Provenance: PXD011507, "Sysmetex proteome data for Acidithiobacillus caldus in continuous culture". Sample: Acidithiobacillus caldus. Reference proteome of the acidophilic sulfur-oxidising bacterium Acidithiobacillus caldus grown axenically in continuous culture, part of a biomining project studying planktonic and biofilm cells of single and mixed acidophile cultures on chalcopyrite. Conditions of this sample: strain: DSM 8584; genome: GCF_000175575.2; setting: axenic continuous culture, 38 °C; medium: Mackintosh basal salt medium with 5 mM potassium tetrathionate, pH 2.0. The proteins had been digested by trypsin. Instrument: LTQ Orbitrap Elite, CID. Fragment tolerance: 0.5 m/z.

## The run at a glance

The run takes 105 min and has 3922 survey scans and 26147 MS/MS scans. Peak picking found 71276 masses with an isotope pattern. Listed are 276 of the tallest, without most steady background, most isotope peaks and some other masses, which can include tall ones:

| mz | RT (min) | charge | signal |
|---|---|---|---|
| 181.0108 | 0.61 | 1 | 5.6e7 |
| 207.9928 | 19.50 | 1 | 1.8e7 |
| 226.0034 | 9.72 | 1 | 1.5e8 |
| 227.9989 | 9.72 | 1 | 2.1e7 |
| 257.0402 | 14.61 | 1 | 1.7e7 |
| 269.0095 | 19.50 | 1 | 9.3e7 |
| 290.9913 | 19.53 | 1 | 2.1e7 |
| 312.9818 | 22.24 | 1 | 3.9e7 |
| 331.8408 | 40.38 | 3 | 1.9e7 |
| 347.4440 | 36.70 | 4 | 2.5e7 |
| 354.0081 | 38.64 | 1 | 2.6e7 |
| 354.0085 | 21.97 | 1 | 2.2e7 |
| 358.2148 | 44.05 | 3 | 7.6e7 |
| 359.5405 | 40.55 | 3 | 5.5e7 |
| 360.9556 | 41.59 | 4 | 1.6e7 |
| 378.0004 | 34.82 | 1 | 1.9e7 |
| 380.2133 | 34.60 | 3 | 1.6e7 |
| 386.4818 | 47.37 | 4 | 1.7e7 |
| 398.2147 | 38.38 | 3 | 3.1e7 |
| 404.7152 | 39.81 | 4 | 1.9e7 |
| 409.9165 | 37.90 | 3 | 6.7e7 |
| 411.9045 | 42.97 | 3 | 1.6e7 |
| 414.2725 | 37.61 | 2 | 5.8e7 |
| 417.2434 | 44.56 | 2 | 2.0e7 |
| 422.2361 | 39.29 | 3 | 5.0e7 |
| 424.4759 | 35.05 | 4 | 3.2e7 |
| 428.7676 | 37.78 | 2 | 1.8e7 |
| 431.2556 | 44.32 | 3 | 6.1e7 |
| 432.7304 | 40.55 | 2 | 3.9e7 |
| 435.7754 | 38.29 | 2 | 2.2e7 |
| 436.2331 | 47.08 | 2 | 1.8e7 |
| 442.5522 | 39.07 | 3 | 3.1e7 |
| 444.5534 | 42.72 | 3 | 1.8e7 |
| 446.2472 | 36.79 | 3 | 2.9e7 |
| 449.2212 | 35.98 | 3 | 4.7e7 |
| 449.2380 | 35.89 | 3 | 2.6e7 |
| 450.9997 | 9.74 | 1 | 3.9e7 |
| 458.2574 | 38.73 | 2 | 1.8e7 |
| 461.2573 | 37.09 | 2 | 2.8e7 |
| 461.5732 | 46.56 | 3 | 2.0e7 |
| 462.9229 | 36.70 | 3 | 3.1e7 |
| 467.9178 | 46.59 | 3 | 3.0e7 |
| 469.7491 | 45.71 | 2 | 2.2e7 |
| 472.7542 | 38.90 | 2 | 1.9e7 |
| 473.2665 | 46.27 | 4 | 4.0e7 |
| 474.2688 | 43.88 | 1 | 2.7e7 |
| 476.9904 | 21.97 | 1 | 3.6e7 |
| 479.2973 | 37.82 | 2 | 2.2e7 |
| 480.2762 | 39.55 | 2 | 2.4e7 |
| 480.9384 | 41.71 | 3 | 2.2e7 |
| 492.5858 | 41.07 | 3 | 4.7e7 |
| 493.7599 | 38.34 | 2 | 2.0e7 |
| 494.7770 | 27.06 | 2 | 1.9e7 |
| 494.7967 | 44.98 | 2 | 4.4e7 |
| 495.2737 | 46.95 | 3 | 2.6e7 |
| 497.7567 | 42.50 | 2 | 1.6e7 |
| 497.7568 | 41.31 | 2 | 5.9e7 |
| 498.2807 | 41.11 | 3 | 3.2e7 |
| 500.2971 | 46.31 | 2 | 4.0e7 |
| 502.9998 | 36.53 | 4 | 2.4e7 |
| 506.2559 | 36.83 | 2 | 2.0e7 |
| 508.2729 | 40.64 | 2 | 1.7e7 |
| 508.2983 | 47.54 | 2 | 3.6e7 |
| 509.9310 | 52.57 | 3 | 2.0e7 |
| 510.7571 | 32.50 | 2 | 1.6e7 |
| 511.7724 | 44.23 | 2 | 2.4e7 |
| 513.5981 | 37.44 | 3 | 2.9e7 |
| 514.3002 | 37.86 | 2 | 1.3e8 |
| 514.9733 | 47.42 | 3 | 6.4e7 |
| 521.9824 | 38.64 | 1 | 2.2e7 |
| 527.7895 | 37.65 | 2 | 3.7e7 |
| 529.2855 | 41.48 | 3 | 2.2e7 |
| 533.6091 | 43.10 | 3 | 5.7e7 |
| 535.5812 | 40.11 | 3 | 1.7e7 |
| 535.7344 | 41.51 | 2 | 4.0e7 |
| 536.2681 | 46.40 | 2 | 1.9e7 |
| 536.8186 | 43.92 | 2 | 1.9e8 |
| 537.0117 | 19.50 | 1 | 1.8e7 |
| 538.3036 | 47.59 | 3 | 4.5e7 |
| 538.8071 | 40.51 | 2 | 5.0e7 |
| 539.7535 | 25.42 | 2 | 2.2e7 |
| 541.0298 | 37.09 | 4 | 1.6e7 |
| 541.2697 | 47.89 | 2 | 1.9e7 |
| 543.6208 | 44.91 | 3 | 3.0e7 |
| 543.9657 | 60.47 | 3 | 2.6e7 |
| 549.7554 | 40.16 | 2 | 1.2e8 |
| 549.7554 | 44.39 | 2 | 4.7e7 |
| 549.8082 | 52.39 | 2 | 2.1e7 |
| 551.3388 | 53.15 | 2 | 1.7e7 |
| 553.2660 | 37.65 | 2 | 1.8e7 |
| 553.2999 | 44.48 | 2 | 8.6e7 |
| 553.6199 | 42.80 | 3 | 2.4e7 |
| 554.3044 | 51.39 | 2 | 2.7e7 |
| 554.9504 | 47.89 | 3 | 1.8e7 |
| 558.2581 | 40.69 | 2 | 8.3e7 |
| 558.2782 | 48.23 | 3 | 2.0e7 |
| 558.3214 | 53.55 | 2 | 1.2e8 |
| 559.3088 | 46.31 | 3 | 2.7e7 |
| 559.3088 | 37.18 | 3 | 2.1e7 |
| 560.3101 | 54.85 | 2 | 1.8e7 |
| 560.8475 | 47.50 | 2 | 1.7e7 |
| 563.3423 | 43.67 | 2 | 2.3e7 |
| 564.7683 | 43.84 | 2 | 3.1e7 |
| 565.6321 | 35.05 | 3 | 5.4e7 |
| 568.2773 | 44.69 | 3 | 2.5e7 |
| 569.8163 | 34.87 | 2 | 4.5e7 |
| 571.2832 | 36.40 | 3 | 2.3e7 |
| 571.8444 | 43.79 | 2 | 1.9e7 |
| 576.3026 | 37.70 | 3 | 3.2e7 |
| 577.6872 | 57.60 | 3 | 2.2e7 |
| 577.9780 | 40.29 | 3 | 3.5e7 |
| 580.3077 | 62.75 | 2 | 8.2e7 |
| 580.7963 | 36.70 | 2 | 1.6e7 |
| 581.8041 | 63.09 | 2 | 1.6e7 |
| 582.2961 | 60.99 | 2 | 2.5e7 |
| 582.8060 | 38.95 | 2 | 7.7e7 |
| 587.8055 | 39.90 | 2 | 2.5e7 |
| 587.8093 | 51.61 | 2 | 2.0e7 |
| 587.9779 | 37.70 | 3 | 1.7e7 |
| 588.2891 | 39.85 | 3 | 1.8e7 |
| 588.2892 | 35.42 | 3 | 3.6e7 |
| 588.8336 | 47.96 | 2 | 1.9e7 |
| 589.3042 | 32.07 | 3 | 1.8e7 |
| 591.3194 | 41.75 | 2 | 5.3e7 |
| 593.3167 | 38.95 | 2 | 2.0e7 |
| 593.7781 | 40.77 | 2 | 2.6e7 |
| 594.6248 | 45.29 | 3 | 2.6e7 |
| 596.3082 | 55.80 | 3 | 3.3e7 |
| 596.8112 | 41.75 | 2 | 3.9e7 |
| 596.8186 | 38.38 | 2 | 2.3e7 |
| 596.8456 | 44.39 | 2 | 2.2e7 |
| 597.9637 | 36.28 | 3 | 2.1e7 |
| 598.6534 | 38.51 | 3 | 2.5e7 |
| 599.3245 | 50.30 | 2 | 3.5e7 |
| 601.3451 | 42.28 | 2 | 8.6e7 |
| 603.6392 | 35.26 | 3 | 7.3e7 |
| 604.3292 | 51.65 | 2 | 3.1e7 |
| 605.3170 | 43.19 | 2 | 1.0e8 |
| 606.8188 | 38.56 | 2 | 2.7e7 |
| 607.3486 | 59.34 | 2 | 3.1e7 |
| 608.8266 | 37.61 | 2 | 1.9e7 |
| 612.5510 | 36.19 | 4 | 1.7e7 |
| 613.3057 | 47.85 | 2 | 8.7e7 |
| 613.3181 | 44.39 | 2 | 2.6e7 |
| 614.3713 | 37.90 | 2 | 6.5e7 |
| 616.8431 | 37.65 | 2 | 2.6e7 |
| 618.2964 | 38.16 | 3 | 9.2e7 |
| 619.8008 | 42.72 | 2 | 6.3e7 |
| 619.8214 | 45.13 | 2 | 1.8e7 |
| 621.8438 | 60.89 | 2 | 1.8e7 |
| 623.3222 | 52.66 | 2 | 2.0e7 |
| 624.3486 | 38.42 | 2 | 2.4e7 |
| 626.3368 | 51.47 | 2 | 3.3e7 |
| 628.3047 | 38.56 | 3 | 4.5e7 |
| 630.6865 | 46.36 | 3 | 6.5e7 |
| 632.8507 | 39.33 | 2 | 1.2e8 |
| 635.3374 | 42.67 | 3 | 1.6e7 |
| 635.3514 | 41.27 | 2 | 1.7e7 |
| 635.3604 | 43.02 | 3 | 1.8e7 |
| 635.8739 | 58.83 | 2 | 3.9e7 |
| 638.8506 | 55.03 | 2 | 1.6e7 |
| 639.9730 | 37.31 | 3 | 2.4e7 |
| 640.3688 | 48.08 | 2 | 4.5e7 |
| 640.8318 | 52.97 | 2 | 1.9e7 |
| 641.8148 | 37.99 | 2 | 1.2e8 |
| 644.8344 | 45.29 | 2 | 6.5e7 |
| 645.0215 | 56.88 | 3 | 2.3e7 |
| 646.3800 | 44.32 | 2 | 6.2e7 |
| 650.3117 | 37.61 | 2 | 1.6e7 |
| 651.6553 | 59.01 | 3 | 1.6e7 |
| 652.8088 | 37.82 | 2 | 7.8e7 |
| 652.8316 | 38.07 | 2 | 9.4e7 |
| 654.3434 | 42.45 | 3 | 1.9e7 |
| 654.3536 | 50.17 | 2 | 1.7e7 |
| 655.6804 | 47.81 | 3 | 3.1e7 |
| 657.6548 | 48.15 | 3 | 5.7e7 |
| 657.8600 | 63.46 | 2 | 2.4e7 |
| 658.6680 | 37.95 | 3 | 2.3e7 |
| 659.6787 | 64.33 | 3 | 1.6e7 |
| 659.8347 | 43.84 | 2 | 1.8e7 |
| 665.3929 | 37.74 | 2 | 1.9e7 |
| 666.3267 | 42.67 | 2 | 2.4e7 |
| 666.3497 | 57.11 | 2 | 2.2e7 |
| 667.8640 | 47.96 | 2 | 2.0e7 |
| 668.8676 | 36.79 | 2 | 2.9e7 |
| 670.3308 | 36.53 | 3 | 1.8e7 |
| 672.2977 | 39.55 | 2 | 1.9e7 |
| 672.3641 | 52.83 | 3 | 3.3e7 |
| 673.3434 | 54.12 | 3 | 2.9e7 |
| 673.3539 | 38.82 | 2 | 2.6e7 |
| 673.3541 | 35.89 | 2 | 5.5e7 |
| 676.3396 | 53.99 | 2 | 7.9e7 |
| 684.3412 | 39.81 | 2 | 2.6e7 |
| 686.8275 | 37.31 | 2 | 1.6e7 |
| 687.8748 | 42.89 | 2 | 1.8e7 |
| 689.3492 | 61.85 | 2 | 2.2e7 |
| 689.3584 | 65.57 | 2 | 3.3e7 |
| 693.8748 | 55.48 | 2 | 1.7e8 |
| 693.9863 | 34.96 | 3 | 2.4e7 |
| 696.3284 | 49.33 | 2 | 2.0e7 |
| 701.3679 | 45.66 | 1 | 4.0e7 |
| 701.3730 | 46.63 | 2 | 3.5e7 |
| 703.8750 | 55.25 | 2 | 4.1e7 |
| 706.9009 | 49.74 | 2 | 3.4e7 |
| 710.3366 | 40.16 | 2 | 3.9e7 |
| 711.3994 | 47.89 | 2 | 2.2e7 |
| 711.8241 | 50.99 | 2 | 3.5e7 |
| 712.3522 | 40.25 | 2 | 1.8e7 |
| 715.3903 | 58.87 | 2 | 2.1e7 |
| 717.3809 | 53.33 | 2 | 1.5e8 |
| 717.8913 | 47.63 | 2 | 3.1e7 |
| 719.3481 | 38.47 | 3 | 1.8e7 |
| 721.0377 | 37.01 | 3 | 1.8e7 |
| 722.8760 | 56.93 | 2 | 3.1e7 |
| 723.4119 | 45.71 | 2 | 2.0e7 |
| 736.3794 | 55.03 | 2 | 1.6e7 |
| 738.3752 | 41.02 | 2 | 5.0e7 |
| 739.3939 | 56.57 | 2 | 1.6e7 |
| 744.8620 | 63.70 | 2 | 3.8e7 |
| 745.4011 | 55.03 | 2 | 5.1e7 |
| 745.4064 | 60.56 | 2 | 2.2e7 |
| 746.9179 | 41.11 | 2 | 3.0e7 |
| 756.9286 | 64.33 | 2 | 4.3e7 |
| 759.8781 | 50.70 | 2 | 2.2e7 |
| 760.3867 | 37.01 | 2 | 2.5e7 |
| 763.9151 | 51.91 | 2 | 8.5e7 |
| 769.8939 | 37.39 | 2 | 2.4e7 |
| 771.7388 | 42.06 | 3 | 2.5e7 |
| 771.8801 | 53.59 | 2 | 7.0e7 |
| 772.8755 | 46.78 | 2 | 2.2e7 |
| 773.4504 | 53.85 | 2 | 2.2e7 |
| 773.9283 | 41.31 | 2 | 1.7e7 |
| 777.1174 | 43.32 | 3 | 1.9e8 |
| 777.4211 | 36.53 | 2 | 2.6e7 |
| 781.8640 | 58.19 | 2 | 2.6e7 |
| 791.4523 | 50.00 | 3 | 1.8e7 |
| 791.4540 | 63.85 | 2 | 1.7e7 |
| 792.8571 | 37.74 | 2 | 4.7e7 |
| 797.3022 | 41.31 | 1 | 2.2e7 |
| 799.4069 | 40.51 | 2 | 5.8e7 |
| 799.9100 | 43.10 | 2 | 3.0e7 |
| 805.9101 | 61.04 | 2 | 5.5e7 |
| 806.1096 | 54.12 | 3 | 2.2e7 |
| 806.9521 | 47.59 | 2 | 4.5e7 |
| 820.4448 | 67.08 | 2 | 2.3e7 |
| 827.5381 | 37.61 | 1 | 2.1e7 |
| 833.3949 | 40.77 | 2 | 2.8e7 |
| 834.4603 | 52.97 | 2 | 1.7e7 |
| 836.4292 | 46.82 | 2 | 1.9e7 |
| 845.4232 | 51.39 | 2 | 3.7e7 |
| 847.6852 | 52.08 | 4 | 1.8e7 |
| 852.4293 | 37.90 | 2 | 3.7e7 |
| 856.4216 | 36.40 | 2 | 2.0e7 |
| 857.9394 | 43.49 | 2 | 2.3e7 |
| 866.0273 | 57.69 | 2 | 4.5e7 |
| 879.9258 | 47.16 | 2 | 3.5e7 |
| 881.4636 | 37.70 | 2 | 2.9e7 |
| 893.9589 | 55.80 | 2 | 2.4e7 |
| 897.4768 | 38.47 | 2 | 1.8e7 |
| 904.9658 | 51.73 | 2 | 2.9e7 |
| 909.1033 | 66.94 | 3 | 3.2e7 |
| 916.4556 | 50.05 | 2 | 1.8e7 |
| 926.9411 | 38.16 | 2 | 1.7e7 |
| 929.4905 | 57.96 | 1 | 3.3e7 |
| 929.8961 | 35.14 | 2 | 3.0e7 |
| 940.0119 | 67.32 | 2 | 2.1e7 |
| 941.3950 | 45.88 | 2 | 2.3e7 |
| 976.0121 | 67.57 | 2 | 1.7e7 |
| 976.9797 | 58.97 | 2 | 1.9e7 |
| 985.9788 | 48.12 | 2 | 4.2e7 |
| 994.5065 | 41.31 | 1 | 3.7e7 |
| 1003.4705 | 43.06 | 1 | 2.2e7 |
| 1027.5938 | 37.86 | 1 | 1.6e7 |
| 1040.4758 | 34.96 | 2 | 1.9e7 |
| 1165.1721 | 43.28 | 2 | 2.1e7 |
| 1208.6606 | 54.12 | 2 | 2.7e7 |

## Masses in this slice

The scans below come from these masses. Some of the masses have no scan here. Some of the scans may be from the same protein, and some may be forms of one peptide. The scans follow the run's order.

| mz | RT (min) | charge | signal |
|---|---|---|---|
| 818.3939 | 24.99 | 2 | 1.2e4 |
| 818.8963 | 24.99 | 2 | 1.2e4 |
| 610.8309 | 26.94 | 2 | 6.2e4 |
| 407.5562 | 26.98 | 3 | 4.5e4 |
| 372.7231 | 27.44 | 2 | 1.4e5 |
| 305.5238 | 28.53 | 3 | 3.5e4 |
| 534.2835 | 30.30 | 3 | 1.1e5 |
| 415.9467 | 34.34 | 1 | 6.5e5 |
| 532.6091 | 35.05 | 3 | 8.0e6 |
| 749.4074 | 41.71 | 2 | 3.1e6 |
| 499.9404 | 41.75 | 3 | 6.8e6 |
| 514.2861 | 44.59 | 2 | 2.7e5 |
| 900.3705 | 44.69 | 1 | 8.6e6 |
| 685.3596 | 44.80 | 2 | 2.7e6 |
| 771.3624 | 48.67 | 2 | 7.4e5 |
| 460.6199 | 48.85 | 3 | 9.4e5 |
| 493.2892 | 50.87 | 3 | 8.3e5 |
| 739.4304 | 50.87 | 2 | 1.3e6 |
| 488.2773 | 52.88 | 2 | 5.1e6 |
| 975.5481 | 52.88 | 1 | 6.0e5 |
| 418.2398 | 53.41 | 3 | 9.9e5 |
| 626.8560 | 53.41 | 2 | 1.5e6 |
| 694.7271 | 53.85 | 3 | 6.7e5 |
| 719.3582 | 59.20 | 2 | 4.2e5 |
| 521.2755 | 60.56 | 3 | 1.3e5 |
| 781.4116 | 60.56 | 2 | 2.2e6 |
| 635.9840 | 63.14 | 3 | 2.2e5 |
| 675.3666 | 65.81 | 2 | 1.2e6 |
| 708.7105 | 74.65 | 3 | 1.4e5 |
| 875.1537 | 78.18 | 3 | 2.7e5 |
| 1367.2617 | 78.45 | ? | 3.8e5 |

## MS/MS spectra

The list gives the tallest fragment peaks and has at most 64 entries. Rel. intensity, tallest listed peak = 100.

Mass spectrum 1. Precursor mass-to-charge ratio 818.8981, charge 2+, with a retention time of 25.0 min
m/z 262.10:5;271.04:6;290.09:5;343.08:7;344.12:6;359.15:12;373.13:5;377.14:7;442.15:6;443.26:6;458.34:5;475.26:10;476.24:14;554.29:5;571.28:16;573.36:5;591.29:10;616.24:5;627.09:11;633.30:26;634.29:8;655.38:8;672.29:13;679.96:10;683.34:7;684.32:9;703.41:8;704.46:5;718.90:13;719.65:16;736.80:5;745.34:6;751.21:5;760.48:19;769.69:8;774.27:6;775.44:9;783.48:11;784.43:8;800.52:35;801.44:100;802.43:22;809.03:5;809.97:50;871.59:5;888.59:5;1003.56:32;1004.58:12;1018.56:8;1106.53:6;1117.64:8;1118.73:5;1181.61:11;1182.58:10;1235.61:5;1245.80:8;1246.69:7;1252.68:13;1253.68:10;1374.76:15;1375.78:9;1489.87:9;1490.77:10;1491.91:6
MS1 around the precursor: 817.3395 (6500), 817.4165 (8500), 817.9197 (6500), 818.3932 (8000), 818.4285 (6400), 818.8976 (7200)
Top hit: AQALAYNRDNQEDK with an M+1 precursor - 99%
Source protein: Argininosuccinate lyase (argH, A0A1E7YK41)
Identified fragments: 1003.56 (b(9)); 633.30 (y(5)); 1374.76 (b(12)); 718.90 (y(12) 2+); 1252.68 (y(10)); 1004.58 (b(9) M+1); 1181.61 (y(9)); 627.09 (y(10) 2+); 1253.68 (y(10) M+1); 1182.58 (y(9) M+1); 591.29 (y(9) 2+); 1490.77 (b(13) M+1); 1489.87 (b(13)); 1375.78 (b(12) M+1); 1245.80 (b(11)); 1117.64 (b(10)); 1018.56 (y(8)); 634.29 (y(5) M+1); 683.34 (y(11) 2+); 1246.69 (b(11) M+1); 1118.73 (b(10) M+1); 1235.61 (y(10)-NH3); 616.24 (y(5)-NH3); 262.10 (y(2)); 871.59 (b(8)-NH3); 888.59 (b(8))

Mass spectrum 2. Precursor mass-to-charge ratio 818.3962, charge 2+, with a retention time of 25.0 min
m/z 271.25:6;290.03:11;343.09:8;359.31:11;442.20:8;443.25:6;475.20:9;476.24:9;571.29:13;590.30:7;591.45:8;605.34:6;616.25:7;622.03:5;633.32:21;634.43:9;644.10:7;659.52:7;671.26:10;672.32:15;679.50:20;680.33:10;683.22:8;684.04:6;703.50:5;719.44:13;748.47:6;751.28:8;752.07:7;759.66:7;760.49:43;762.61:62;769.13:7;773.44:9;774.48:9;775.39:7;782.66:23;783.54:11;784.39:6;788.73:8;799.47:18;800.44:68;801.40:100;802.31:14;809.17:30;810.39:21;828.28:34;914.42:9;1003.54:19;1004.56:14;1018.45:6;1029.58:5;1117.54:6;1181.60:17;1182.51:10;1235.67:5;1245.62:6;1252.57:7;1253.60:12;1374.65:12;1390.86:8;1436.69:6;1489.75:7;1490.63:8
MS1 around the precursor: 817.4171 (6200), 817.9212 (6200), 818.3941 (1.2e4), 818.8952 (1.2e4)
Top hit: AQALAYNRDNQEDK - 99%
Source protein: Argininosuccinate lyase (argH, A0A1E7YK41)
Identified fragments: 809.17 (precursor-H2O 2+); 633.32 (y(5)); 1003.54 (b(9)); 1181.60 (y(9)); 1004.56 (b(9) M+1); 1374.65 (b(12)); 1182.51 (y(9) M+1); 634.43 (y(5) M+1); 591.45 (y(9) 2+); 1252.57 (y(10)); 1489.75 (b(13)); 590.30 (a(6)); 616.25 (y(5)-NH3); 1117.54 (b(10)); 271.25 (b(3)); 1018.45 (y(8)); 1245.62 (b(11)); 748.47 (y(6)); 1436.69 (y(12)); 1235.67 (y(10)-NH3)

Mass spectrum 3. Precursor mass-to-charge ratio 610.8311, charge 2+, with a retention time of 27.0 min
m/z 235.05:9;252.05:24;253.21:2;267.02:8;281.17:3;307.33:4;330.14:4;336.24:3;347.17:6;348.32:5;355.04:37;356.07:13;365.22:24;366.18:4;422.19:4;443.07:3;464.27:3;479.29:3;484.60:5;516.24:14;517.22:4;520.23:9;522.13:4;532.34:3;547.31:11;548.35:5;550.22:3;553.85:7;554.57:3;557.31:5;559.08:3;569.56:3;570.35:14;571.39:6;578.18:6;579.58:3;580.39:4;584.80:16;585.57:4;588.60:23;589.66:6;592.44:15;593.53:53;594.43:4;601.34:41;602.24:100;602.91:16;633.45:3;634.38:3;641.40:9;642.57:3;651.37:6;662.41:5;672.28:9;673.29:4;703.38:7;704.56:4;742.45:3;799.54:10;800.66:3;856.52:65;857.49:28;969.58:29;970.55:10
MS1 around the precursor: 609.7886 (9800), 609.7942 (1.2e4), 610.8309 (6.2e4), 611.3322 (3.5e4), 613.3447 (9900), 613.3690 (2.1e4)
Top hit: NHLGGTAPAQVR - 99%
Source protein: Argininosuccinate lyase (argH, A0A1E7YK41)
Identified fragments: 602.24 (precursor-H2O 2+); 856.52 (y(9)); 969.58 (y(10)); 857.49 (y(9) M+1); 365.22 (b(3)); 252.05 (b(2)); 570.35 (y(5)); 799.54 (y(8)); 970.55 (y(10) M+1); 235.05 (b(2)-NH3); 641.40 (y(6)); 553.85 (y(11) 2+); 571.39 (y(5) M+1); 347.17 (b(3)-H2O); 651.37 (b(7)); 422.19 (b(4)); 366.18 (b(3) M+1); 580.39 (b(6)); 742.45 (y(7)); 800.66 (y(8) M+1); 642.57 (y(6) M+1); 479.29 (b(5))

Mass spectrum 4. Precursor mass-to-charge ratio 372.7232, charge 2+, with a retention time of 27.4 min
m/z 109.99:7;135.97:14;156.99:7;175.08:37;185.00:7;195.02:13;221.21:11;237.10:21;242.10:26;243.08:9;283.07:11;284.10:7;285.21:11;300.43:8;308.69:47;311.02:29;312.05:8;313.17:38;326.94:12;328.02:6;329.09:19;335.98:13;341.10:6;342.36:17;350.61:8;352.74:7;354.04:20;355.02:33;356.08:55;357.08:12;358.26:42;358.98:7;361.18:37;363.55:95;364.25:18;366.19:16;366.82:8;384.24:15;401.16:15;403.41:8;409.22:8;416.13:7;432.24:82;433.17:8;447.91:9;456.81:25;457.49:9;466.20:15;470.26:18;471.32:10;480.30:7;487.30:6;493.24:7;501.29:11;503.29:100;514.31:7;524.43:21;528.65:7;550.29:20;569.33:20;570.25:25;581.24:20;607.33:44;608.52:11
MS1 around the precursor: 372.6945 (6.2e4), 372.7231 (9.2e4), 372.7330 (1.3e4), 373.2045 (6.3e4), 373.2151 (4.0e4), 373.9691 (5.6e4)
Top hit: AGIAASVR - 99%
Source protein: Pyruvate dehydrogenase (BAE27_12450, A0A1E7YTB9)
Identified fragments: 503.29 (y(5)); 363.55 (precursor-H2O 2+); 432.24 (y(4)); 308.69 (y(6) 2+); 313.17 (b(4)); 361.18 (y(3)); 175.08 (y(1)); 242.10 (b(3)); 570.25 (b(7)); 366.19 (b(5)-H2O); 384.24 (b(5)); 433.17 (y(4) M+1); 156.99 (y(1)-H2O)

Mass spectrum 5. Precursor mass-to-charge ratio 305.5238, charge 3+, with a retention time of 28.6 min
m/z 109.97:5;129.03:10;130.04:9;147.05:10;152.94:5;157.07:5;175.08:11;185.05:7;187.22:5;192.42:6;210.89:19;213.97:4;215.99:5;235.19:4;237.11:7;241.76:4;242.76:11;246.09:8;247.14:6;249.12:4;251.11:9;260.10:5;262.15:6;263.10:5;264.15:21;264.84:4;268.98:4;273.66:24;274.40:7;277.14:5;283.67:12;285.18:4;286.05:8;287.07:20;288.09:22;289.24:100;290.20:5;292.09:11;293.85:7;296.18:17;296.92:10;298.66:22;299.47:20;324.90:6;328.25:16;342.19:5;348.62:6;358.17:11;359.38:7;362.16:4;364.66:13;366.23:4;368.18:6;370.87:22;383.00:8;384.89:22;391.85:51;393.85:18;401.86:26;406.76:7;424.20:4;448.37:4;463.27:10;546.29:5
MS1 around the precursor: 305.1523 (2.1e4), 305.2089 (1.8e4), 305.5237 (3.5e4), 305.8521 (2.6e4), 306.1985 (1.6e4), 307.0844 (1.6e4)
Top hit: RRVDQLK - 60%
Source protein: Keratin, type II cytoskeletal 1 (KRT1, P04264, Homo sapiens) (or a close relative), a common contaminant, if the peptide is right
Identified fragments: 384.89 (b(6) 2+); 264.15 (b(4) 2+); 296.18 (b(2)-NH3); 328.25 (b(5) 2+); 129.03 (a(1) or y(1)-H2O); 147.05 (y(1)); 260.10 (y(2)); 285.18 (a(2))

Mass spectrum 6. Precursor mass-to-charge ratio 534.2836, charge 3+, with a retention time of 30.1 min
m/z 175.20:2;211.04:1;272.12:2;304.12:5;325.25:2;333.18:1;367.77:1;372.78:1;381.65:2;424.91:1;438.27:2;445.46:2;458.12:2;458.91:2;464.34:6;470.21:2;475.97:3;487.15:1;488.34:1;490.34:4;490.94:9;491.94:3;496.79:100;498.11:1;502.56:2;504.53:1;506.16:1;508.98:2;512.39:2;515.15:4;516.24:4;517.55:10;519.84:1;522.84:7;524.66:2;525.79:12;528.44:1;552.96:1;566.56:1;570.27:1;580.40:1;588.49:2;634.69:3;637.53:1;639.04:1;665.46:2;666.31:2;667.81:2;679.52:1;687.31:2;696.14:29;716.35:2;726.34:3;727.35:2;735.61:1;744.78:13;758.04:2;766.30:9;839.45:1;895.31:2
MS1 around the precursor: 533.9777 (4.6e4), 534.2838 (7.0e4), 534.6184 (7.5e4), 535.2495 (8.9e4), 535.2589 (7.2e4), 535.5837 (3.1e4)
Top hit: LPGGTAHQLGAQHSAR - 99%
Source protein: Pyruvate dehydrogenase (BAE27_12450, A0A1E7YTB9)
Identified fragments: 496.79 (y(15) 3+); 696.14 (y(14) 2+); 744.78 (y(15) 2+); 490.94 (y(15)-H2O 3+ or y(15)-NH3 3+); 464.34 (y(14) 3+); 726.34 (y(7)); 381.65 (b(8) 2+); 502.56 (b(11) 2+); 727.35 (y(7) M+1)

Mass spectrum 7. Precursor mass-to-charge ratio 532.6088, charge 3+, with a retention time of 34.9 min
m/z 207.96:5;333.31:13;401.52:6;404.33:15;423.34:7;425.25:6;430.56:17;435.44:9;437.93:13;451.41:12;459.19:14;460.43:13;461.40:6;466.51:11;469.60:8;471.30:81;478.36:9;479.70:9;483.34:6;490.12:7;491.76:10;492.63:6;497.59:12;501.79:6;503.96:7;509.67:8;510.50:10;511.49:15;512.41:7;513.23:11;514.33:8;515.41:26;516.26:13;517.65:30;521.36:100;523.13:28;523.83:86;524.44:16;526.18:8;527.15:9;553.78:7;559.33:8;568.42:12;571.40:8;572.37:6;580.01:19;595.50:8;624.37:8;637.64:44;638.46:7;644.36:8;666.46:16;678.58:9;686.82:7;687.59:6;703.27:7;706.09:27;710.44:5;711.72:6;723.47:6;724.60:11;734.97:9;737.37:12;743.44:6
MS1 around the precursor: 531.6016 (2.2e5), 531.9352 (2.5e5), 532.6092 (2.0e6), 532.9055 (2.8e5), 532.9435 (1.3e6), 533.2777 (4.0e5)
Top hit: not identified

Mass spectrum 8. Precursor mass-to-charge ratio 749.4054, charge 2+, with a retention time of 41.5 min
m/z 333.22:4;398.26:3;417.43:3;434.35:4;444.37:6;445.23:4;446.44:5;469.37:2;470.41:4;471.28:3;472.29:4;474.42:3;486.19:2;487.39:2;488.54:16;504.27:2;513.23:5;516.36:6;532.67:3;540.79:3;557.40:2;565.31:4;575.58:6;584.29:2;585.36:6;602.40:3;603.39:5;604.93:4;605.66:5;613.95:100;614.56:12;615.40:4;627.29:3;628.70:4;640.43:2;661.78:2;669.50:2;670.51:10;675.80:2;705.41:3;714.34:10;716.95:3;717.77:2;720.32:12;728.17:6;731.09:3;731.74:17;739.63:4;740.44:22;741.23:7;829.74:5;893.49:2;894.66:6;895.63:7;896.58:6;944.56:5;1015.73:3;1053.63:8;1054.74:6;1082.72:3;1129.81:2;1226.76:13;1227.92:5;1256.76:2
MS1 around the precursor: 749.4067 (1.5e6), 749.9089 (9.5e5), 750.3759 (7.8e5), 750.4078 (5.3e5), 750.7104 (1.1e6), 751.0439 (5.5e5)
Top hit: ASIPNADDVVAAARK - 99%
Source protein: Pyruvate dehydrogenase (BAE27_12450, A0A1E7YTB9)
Identified fragments: 613.95 (y(12) 2+); 740.44 (precursor-H2O 2+); 1226.76 (y(12)); 670.51 (y(13) 2+); 1053.63 (b(11)); 516.36 (y(5)); 1054.74 (b(11) M+1); 1227.92 (y(12) M+1); 944.56 (y(9)); 1015.73 (y(10)); 669.50 (b(7))

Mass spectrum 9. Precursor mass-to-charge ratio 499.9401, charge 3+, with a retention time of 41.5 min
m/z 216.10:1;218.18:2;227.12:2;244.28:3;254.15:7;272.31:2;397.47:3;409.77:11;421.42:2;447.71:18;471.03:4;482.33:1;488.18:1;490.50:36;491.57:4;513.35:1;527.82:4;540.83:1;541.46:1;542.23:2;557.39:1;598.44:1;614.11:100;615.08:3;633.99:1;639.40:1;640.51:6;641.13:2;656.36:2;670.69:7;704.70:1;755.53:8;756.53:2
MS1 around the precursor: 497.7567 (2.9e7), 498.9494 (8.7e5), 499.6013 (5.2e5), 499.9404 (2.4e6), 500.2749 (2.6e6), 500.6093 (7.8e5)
Top hit: ASIPNADDVVAAARK - 60%
Source protein: Pyruvate dehydrogenase (BAE27_12450, A0A1E7YTB9), if the peptide is right
Identified fragments: 614.11 (y(12) 2+); 447.71 (y(13) 3+); 409.77 (y(12) 3+); 670.69 (y(13) 2+); 254.15 (b(3)-H2O); 244.28 (a(3))

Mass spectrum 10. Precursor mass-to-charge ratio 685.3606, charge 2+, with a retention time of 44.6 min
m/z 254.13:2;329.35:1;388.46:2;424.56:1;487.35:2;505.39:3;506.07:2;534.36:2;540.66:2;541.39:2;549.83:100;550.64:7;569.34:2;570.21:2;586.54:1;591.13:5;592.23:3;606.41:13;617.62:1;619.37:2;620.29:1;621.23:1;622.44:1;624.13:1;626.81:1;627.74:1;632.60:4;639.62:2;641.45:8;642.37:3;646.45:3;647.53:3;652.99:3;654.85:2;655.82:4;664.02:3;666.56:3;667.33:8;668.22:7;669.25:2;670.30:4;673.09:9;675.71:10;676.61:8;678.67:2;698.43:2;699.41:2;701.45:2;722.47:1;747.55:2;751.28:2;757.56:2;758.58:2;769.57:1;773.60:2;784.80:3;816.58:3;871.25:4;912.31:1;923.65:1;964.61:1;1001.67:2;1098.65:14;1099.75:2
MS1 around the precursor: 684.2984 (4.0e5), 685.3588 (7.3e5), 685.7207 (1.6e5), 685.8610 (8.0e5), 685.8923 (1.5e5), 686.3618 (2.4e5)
Compared with scan 8, the neutral mass is about 128.09 Da lighter. Shifted by that mass, divided by the ion's charge: that scan's y(9) to 816.58 (y(8) here), y(12) to 1098.65 (y(11) here), y(12) 2+ to 549.83 (y(11) 2+ here), y(13) 2+ to 606.41 (y(12) 2+ here).
Top hit: ASIPNADDVVAAAR - 99%
Source protein: Pyruvate dehydrogenase (BAE27_12450, A0A1E7YTB9)
Identified fragments: 549.83 (y(11) 2+); 1098.65 (y(11)); 606.41 (y(12) 2+); 816.58 (y(8)); 254.13 (b(3)-H2O); 1001.67 (y(10)); 701.45 (y(7)); 1099.75 (y(11) M+1)

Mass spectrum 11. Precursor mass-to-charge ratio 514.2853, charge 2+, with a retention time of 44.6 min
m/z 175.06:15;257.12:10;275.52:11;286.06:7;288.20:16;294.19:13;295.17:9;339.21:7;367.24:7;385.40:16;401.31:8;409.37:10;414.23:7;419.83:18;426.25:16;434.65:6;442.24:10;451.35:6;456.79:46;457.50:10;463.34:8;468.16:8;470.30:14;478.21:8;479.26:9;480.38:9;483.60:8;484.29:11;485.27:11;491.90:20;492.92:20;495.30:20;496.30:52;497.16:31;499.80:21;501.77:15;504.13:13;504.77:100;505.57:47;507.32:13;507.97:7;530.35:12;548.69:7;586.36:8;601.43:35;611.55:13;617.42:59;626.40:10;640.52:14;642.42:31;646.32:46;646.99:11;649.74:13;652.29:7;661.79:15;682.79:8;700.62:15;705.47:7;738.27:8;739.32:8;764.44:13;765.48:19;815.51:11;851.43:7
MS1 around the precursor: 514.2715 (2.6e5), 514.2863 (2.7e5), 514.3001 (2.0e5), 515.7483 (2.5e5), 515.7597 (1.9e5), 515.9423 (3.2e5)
Top hit: NPDVAELIR with an M+1 precursor - 99%
Source protein: Argininosuccinate lyase (argH, A0A1E7YK41)
Identified fragments: 504.77 (precursor-H2O 2+); 456.79 (y(8) 2+); 601.43 (y(5)); 426.25 (b(4)); 288.20 (y(2)); 700.62 (y(6)); 175.06 (y(1)); 530.35 (y(4)); 815.51 (y(7)); 626.40 (b(6)); 479.26 (b(5)-H2O); 739.32 (b(7)); 401.31 (y(3))

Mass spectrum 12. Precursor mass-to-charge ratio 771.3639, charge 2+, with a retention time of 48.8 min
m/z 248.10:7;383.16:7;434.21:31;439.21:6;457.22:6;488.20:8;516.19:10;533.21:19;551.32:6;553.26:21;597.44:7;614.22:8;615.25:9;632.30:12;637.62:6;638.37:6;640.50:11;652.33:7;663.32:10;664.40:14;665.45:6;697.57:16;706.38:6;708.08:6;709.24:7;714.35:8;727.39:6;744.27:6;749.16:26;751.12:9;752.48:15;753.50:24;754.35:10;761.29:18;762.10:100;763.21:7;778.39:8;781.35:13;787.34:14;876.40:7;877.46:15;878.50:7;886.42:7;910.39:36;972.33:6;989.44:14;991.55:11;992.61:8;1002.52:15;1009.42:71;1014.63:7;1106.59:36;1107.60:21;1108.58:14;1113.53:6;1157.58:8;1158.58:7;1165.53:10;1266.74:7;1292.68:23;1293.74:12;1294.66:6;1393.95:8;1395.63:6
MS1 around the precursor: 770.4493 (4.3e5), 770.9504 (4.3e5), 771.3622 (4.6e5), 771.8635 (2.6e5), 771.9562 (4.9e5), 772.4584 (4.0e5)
Top hit: DFNGVVEEVNYEK - 99%
Source protein: Transcription termination/antitermination protein NusG (nusG, A0A1E7YQN2)
Identified fragments: 762.10 (precursor-H2O 2+); 1009.42 (y(8)); 910.39 (y(7)); 434.21 (b(4)); 553.26 (y(4)); 533.21 (b(5)); 761.29 (b(7)); 989.44 (b(9)); 781.35 (y(6)); 632.30 (b(6)); 640.50 (y(11) 2+); 991.55 (y(8)-H2O); 1165.53 (y(10)); 516.19 (b(5)-NH3); 615.25 (b(6)-NH3); 614.22 (b(6)-H2O); 992.61 (y(8)-H2O M+1); 652.33 (y(5)); 1266.74 (b(11)); 1395.63 (b(12)); 744.27 (b(7)-NH3); 439.21 (y(3)); 972.33 (b(9)-NH3)

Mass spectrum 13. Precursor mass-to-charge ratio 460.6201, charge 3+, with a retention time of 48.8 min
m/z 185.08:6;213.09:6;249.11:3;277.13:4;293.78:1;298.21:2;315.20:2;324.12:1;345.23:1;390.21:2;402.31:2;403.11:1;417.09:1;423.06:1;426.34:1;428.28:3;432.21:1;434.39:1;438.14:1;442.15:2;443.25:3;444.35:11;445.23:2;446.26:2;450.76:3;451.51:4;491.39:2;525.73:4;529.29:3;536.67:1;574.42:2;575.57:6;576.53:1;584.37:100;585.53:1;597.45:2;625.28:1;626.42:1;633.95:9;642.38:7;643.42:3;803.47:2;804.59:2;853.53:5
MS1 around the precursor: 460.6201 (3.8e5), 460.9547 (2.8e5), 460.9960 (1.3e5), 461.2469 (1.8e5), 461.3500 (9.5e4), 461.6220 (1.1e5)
Top hit: no confident match

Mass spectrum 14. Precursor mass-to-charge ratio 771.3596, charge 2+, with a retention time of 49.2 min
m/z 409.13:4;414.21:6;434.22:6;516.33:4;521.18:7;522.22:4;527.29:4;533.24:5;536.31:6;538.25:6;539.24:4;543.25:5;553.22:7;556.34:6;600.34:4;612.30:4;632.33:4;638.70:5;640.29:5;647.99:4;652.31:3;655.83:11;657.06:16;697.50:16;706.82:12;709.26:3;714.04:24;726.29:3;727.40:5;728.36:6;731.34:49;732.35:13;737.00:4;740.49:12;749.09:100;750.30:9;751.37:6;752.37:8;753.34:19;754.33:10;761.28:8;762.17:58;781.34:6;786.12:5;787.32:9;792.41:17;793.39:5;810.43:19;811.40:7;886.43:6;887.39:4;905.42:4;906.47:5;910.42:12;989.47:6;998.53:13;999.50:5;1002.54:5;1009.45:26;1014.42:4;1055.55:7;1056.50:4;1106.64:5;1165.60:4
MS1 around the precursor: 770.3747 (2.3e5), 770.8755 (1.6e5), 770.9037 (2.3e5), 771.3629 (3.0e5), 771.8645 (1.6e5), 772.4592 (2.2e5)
Same precursor as scan 12 and at about the same time. Shared peaks include scan 12's b(7), b(9), y(4), y(5), y(6), y(7), y(8) and y(10).
Top hit: DFNGVVEEVNYEK - 99%
Source protein: Transcription termination/antitermination protein NusG (nusG, A0A1E7YQN2)
Identified fragments: 762.17 (precursor-H2O 2+); 1009.45 (y(8)); 714.04 (y(12) 2+); 910.42 (y(7)); 761.28 (b(7)); 553.22 (y(4)); 781.34 (y(6)); 989.47 (b(9)); 434.22 (b(4)); 533.24 (b(5)); 632.33 (b(6)); 1165.60 (y(10)); 652.31 (y(5))

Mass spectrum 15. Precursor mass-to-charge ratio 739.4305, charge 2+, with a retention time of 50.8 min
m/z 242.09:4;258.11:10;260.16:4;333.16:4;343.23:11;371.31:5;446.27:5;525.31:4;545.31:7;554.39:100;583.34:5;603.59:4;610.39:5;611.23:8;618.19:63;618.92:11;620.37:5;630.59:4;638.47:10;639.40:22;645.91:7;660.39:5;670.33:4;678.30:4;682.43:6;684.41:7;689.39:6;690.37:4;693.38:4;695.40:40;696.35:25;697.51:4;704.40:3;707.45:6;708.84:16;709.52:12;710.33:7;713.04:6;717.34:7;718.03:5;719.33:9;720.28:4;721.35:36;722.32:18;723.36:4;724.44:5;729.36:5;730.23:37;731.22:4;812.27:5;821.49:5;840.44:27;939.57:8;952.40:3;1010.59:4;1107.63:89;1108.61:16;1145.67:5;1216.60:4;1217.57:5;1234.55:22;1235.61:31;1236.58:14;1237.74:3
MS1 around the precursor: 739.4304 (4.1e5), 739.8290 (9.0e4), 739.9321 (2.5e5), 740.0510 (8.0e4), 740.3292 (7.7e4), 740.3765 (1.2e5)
Top hit: SLGLPAVVGTHIASR - 99%
Source protein: Phosphoenolpyruvate-protein phosphotransferase (BAE27_08010, A0A1E7YMM8)
Identified fragments: 554.39 (y(11) 2+); 1107.63 (y(11)); 730.23 (precursor-H2O 2+); 840.44 (y(8)); 639.40 (y(13) 2+); 1108.61 (y(11) M+1); 709.52 (a(8)); 343.23 (a(4)); 258.11 (b(3)); 638.47 (b(7)); 719.33 (b(8)-H2O); 939.57 (y(9)); 684.41 (y(6)); 1145.67 (b(12)); 620.37 (b(7)-H2O); 610.39 (a(7)); 724.44 (y(7)-NH3); 446.27 (y(4)); 583.34 (y(5)); 1010.59 (y(10)); 1216.60 (b(13)); 333.16 (y(3)); 720.28 (b(8)-H2O M+1)

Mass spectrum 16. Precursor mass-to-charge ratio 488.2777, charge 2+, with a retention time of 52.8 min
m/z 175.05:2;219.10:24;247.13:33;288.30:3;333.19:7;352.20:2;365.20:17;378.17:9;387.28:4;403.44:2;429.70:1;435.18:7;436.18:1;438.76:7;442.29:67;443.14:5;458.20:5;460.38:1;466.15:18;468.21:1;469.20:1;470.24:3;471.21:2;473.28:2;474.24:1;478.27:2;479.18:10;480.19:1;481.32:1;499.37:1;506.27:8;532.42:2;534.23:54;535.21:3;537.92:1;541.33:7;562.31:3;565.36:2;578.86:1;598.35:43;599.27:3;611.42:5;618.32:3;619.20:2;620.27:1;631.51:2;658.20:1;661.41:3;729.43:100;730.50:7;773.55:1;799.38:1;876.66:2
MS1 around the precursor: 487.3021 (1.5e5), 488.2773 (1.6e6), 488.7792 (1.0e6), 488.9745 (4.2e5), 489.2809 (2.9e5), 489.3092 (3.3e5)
Top hit: VFMGVPGLR - 99%
Source protein: Pyruvate dehydrogenase (BAE27_12450, A0A1E7YTB9)
Identified fragments: 729.43 (y(7)); 442.29 (y(4)); 534.23 (b(5)); 598.35 (y(6)); 247.13 (b(2)); 219.10 (a(2)); 365.20 (y(7) 2+); 479.18 (precursor-H2O 2+); 378.17 (b(3)); 506.27 (a(5)); 435.18 (b(4)); 730.50 (y(7) M+1); 541.33 (y(5)); 438.76 (y(8) 2+); 443.14 (y(4) M+1); 599.27 (y(6) M+1); 288.30 (y(2)); 535.21 (b(5) M+1); 436.18 (b(4) M+1)

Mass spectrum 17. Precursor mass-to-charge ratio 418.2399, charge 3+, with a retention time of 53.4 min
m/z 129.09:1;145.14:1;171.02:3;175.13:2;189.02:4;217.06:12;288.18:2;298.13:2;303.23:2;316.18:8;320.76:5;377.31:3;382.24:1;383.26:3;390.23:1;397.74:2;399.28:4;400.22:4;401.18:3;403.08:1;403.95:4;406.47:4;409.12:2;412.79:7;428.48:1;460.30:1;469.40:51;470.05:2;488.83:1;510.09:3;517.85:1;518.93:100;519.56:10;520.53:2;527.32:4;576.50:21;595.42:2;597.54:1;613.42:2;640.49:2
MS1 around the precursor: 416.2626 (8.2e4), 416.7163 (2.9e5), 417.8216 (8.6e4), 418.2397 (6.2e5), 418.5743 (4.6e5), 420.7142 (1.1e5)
Top hit: TDVLALLQSHR - 99%
Source protein: Nitroreductase A (BAE27_11310, A0A1E7YL74)
Identified fragments: 518.93 (y(9) 2+); 469.40 (y(8) 2+); 576.50 (y(10) 2+); 217.06 (b(2)); 316.18 (b(3)); 412.79 (y(7) 2+); 320.76 (y(5) 2+); 527.32 (y(4)); 399.28 (y(3)); 377.31 (y(6) 2+); 613.42 (b(6))

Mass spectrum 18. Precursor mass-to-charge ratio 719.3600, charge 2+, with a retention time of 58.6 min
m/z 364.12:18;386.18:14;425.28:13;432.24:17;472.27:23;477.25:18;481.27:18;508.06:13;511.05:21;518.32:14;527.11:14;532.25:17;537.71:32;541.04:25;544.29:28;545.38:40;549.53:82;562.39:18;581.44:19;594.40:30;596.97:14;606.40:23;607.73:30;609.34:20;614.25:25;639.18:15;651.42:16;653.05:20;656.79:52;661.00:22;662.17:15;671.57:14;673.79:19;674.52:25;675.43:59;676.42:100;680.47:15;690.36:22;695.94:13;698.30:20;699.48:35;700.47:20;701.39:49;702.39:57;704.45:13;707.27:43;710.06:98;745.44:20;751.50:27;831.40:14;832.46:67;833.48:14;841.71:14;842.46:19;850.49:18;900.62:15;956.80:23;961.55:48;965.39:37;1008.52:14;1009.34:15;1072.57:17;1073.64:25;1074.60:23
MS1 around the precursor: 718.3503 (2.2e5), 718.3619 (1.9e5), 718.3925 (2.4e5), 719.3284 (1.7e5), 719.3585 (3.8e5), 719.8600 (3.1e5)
Top hit: no peptide assigned

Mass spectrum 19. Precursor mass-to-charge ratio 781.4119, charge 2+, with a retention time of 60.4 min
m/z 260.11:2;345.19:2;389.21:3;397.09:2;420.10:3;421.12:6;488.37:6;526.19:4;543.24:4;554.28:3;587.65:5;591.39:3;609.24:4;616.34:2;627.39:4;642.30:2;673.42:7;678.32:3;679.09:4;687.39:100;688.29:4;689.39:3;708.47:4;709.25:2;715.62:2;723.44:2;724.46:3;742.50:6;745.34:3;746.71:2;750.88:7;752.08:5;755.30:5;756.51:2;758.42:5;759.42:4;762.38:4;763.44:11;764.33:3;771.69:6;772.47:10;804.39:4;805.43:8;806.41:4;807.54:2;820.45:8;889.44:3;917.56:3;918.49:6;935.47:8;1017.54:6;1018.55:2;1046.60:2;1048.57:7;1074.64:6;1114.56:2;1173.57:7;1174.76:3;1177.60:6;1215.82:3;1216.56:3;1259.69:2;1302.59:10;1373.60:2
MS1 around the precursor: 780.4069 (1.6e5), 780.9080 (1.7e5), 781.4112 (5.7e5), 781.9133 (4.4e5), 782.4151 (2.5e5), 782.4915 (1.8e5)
Top hit: STPVELDFGQVEKI - 99%
Source protein: Transcription termination/antitermination protein NusG (nusG, A0A1E7YQN2)
Identified fragments: 687.39 (y(12) 2+); 1302.59 (b(12)); 772.47 (precursor-H2O 2+); 820.45 (y(7)); 935.47 (y(8)); 1048.57 (y(9)); 673.42 (y(6)); 1173.57 (b(11)); 1177.60 (y(10)); 1074.64 (b(10)); 488.37 (y(4)); 742.50 (b(7)); 609.24 (b(6)-H2O); 627.39 (b(6)); 389.21 (y(3)); 889.44 (b(8)); 1174.76 (b(11) M+1); 917.56 (y(8)-H2O); 1259.69 (y(11)-NH3); 616.34 (y(5)); 260.11 (y(2))

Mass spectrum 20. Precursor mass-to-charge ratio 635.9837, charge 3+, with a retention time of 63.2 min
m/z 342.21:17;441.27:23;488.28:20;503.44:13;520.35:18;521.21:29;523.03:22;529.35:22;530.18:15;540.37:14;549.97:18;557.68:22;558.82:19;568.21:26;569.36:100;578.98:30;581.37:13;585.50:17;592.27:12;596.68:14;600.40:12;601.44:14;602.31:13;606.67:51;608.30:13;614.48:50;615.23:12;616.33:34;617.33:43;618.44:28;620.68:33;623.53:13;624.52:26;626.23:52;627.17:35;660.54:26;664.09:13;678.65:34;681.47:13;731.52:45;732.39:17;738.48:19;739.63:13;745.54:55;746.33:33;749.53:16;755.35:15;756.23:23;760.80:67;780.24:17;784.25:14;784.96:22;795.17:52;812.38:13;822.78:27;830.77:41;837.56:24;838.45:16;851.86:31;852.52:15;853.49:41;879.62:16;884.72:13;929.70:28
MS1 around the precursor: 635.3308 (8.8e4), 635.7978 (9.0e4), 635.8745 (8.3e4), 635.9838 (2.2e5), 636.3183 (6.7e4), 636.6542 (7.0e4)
Top hit: unknown

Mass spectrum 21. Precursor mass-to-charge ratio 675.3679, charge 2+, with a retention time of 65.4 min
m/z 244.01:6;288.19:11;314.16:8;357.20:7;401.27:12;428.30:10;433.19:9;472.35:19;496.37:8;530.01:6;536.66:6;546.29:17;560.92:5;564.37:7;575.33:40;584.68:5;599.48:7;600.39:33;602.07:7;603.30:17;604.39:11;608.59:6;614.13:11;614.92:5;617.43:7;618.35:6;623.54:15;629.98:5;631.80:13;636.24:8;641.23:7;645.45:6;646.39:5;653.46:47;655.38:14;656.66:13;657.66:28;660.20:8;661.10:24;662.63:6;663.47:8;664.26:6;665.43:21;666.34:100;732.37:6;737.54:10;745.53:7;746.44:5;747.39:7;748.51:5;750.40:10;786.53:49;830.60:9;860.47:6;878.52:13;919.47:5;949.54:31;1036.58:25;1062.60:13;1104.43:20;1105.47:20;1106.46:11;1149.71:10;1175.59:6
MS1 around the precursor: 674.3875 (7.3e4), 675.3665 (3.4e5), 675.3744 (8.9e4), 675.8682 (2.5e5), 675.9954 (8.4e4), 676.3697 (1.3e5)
Top hit: AELSYWQAILR - 99%
Source protein: Pyruvate dehydrogenase (BAE27_12450, A0A1E7YTB9)
Identified fragments: 666.34 (precursor-H2O 2+); 786.53 (y(6)); 575.33 (y(9) 2+); 600.39 (y(5)); 949.54 (y(7)); 1036.58 (y(8)); 472.35 (y(4)); 546.29 (b(5)-H2O); 1062.60 (b(9)); 878.52 (b(7)); 401.27 (b(4) or y(3)); 288.19 (y(2)); 750.40 (b(6)); 1149.71 (y(9)); 314.16 (b(3)); 564.37 (b(5)); 1175.59 (b(10)); 732.37 (b(6)-H2O); 860.47 (b(7)-H2O)

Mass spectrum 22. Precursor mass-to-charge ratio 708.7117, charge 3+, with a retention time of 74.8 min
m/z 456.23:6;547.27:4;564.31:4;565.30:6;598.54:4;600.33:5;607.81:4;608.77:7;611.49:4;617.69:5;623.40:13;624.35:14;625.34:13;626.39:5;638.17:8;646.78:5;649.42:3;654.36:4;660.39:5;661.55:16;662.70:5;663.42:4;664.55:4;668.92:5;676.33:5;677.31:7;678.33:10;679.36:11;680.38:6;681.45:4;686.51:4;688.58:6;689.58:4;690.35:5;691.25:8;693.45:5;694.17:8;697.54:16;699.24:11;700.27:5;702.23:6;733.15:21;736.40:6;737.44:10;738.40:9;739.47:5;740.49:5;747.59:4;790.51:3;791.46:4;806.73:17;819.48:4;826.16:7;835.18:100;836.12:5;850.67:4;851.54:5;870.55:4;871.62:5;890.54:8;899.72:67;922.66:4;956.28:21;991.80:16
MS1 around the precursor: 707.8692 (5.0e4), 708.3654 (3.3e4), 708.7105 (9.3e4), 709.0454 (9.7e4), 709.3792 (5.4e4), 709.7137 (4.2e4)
Top hit: AAALEGFATATDLADYLVRR - 90%
Source protein: Argininosuccinate lyase (argH, A0A1E7YK41)
Identified fragments: 835.18 (y(15) 2+); 899.72 (y(16) 2+); 733.15 (y(13) 2+); 956.28 (y(17) 2+); 806.73 (y(14) 2+); 991.80 (y(18) 2+); 697.54 (y(12) 2+); 661.55 (y(18) 3+); 456.23 (b(5)); 660.39 (b(7))

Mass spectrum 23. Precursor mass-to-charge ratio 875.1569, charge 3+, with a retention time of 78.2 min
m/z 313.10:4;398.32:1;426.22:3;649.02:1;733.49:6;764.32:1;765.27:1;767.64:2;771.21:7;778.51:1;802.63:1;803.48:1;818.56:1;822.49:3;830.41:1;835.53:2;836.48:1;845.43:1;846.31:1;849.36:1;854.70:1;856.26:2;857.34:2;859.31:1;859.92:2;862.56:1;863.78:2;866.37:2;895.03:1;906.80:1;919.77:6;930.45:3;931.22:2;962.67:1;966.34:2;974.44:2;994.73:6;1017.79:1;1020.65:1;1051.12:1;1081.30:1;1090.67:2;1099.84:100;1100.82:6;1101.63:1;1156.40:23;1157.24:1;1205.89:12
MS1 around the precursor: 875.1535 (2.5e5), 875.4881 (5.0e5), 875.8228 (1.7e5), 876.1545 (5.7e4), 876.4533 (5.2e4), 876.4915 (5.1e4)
Top hit: VNVLPLGAAALAGTTFPIDRWDVAR - 90%
Source protein: Argininosuccinate lyase (argH, A0A1E7YK41)
Identified fragments: 1099.84 (y(21) 2+); 1156.40 (y(22) 2+); 1205.89 (y(23) 2+); 771.21 (y(22) 3+); 733.49 (y(21) 3+); 994.73 (y(19) 2+); 313.10 (b(3)); 426.22 (b(4)); 930.45 (y(17) 2+); 767.64 (y(13) 2+); 859.92 (y(15) 2+); 835.53 (b(9)); 836.48 (b(9) M+1)

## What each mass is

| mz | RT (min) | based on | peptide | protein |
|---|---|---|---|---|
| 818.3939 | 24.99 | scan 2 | AQALAYNRDNQEDK | argH |
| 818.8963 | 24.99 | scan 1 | AQALAYNRDNQEDK with an M+1 precursor | argH |
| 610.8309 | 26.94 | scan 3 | NHLGGTAPAQVR | argH |
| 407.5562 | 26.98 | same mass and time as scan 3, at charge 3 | NHLGGTAPAQVR | argH |
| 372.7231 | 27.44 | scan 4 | AGIAASVR | Pyruvate dehydrogenase (A0A1E7YTB9) |
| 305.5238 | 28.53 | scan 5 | RRVDQLK (uncertain) | KRT1 of Homo sapiens (or a close relative), a contaminant, if the peptide is right |
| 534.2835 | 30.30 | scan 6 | LPGGTAHQLGAQHSAR | Pyruvate dehydrogenase (A0A1E7YTB9) |
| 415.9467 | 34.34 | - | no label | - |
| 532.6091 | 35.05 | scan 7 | no label | - |
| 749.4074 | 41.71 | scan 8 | ASIPNADDVVAAARK | Pyruvate dehydrogenase (A0A1E7YTB9) |
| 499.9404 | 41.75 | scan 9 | ASIPNADDVVAAARK (uncertain) | Pyruvate dehydrogenase (A0A1E7YTB9), if the peptide is right |
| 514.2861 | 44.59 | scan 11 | NPDVAELIR with an M+1 precursor | argH |
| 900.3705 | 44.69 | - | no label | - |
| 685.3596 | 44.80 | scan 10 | ASIPNADDVVAAAR | Pyruvate dehydrogenase (A0A1E7YTB9) |
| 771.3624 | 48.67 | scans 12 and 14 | DFNGVVEEVNYEK | nusG |
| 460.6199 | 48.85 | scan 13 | no label | - |
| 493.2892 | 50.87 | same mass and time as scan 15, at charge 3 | SLGLPAVVGTHIASR | Phosphoenolpyruvate-protein phosphotransferase (A0A1E7YMM8) |
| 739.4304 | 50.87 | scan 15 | SLGLPAVVGTHIASR | Phosphoenolpyruvate-protein phosphotransferase (A0A1E7YMM8) |
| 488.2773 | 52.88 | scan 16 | VFMGVPGLR | Pyruvate dehydrogenase (A0A1E7YTB9) |
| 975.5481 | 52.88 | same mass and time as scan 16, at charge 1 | VFMGVPGLR | Pyruvate dehydrogenase (A0A1E7YTB9) |
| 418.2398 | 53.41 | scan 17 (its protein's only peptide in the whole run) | TDVLALLQSHR | Nitroreductase A (A0A1E7YL74) (rests on one peptide) |
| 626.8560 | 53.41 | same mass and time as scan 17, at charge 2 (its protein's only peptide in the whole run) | TDVLALLQSHR | Nitroreductase A (A0A1E7YL74) (rests on one peptide) |
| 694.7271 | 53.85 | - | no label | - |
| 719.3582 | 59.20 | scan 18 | no label | - |
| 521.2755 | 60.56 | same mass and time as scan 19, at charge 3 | STPVELDFGQVEKI | nusG |
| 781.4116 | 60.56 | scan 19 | STPVELDFGQVEKI | nusG |
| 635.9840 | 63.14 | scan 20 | no label | - |
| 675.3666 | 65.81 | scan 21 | AELSYWQAILR | Pyruvate dehydrogenase (A0A1E7YTB9) |
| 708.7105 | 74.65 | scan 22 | AAALEGFATATDLADYLVRR | argH |
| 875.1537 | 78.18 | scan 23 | VNVLPLGAAALAGTTFPIDRWDVAR | argH |
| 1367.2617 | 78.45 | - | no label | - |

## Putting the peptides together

- Scans 1, 2, 3, 11, 22 and 23: 5 peptides of Argininosuccinate lyase (argH, A0A1E7YK41). These scans cover residues 191-215, 286-294, 313-326, 359-378 and 436-447 of its 463 residues.
- Scans 4, 6, 8, 10, 16 and 21: 6 peptides of Pyruvate dehydrogenase (BAE27_12450, A0A1E7YTB9). These scans cover residues 2-12, 117-132, 136-144, 245-252 and 308-322 of its 326 residues. Scan 9 may belong here too.
- Scans 12, 14 and 19: 2 peptides of Transcription termination/antitermination protein NusG (nusG, A0A1E7YQN2). These scans cover residues 139-151 and 164-177 of its 177 residues.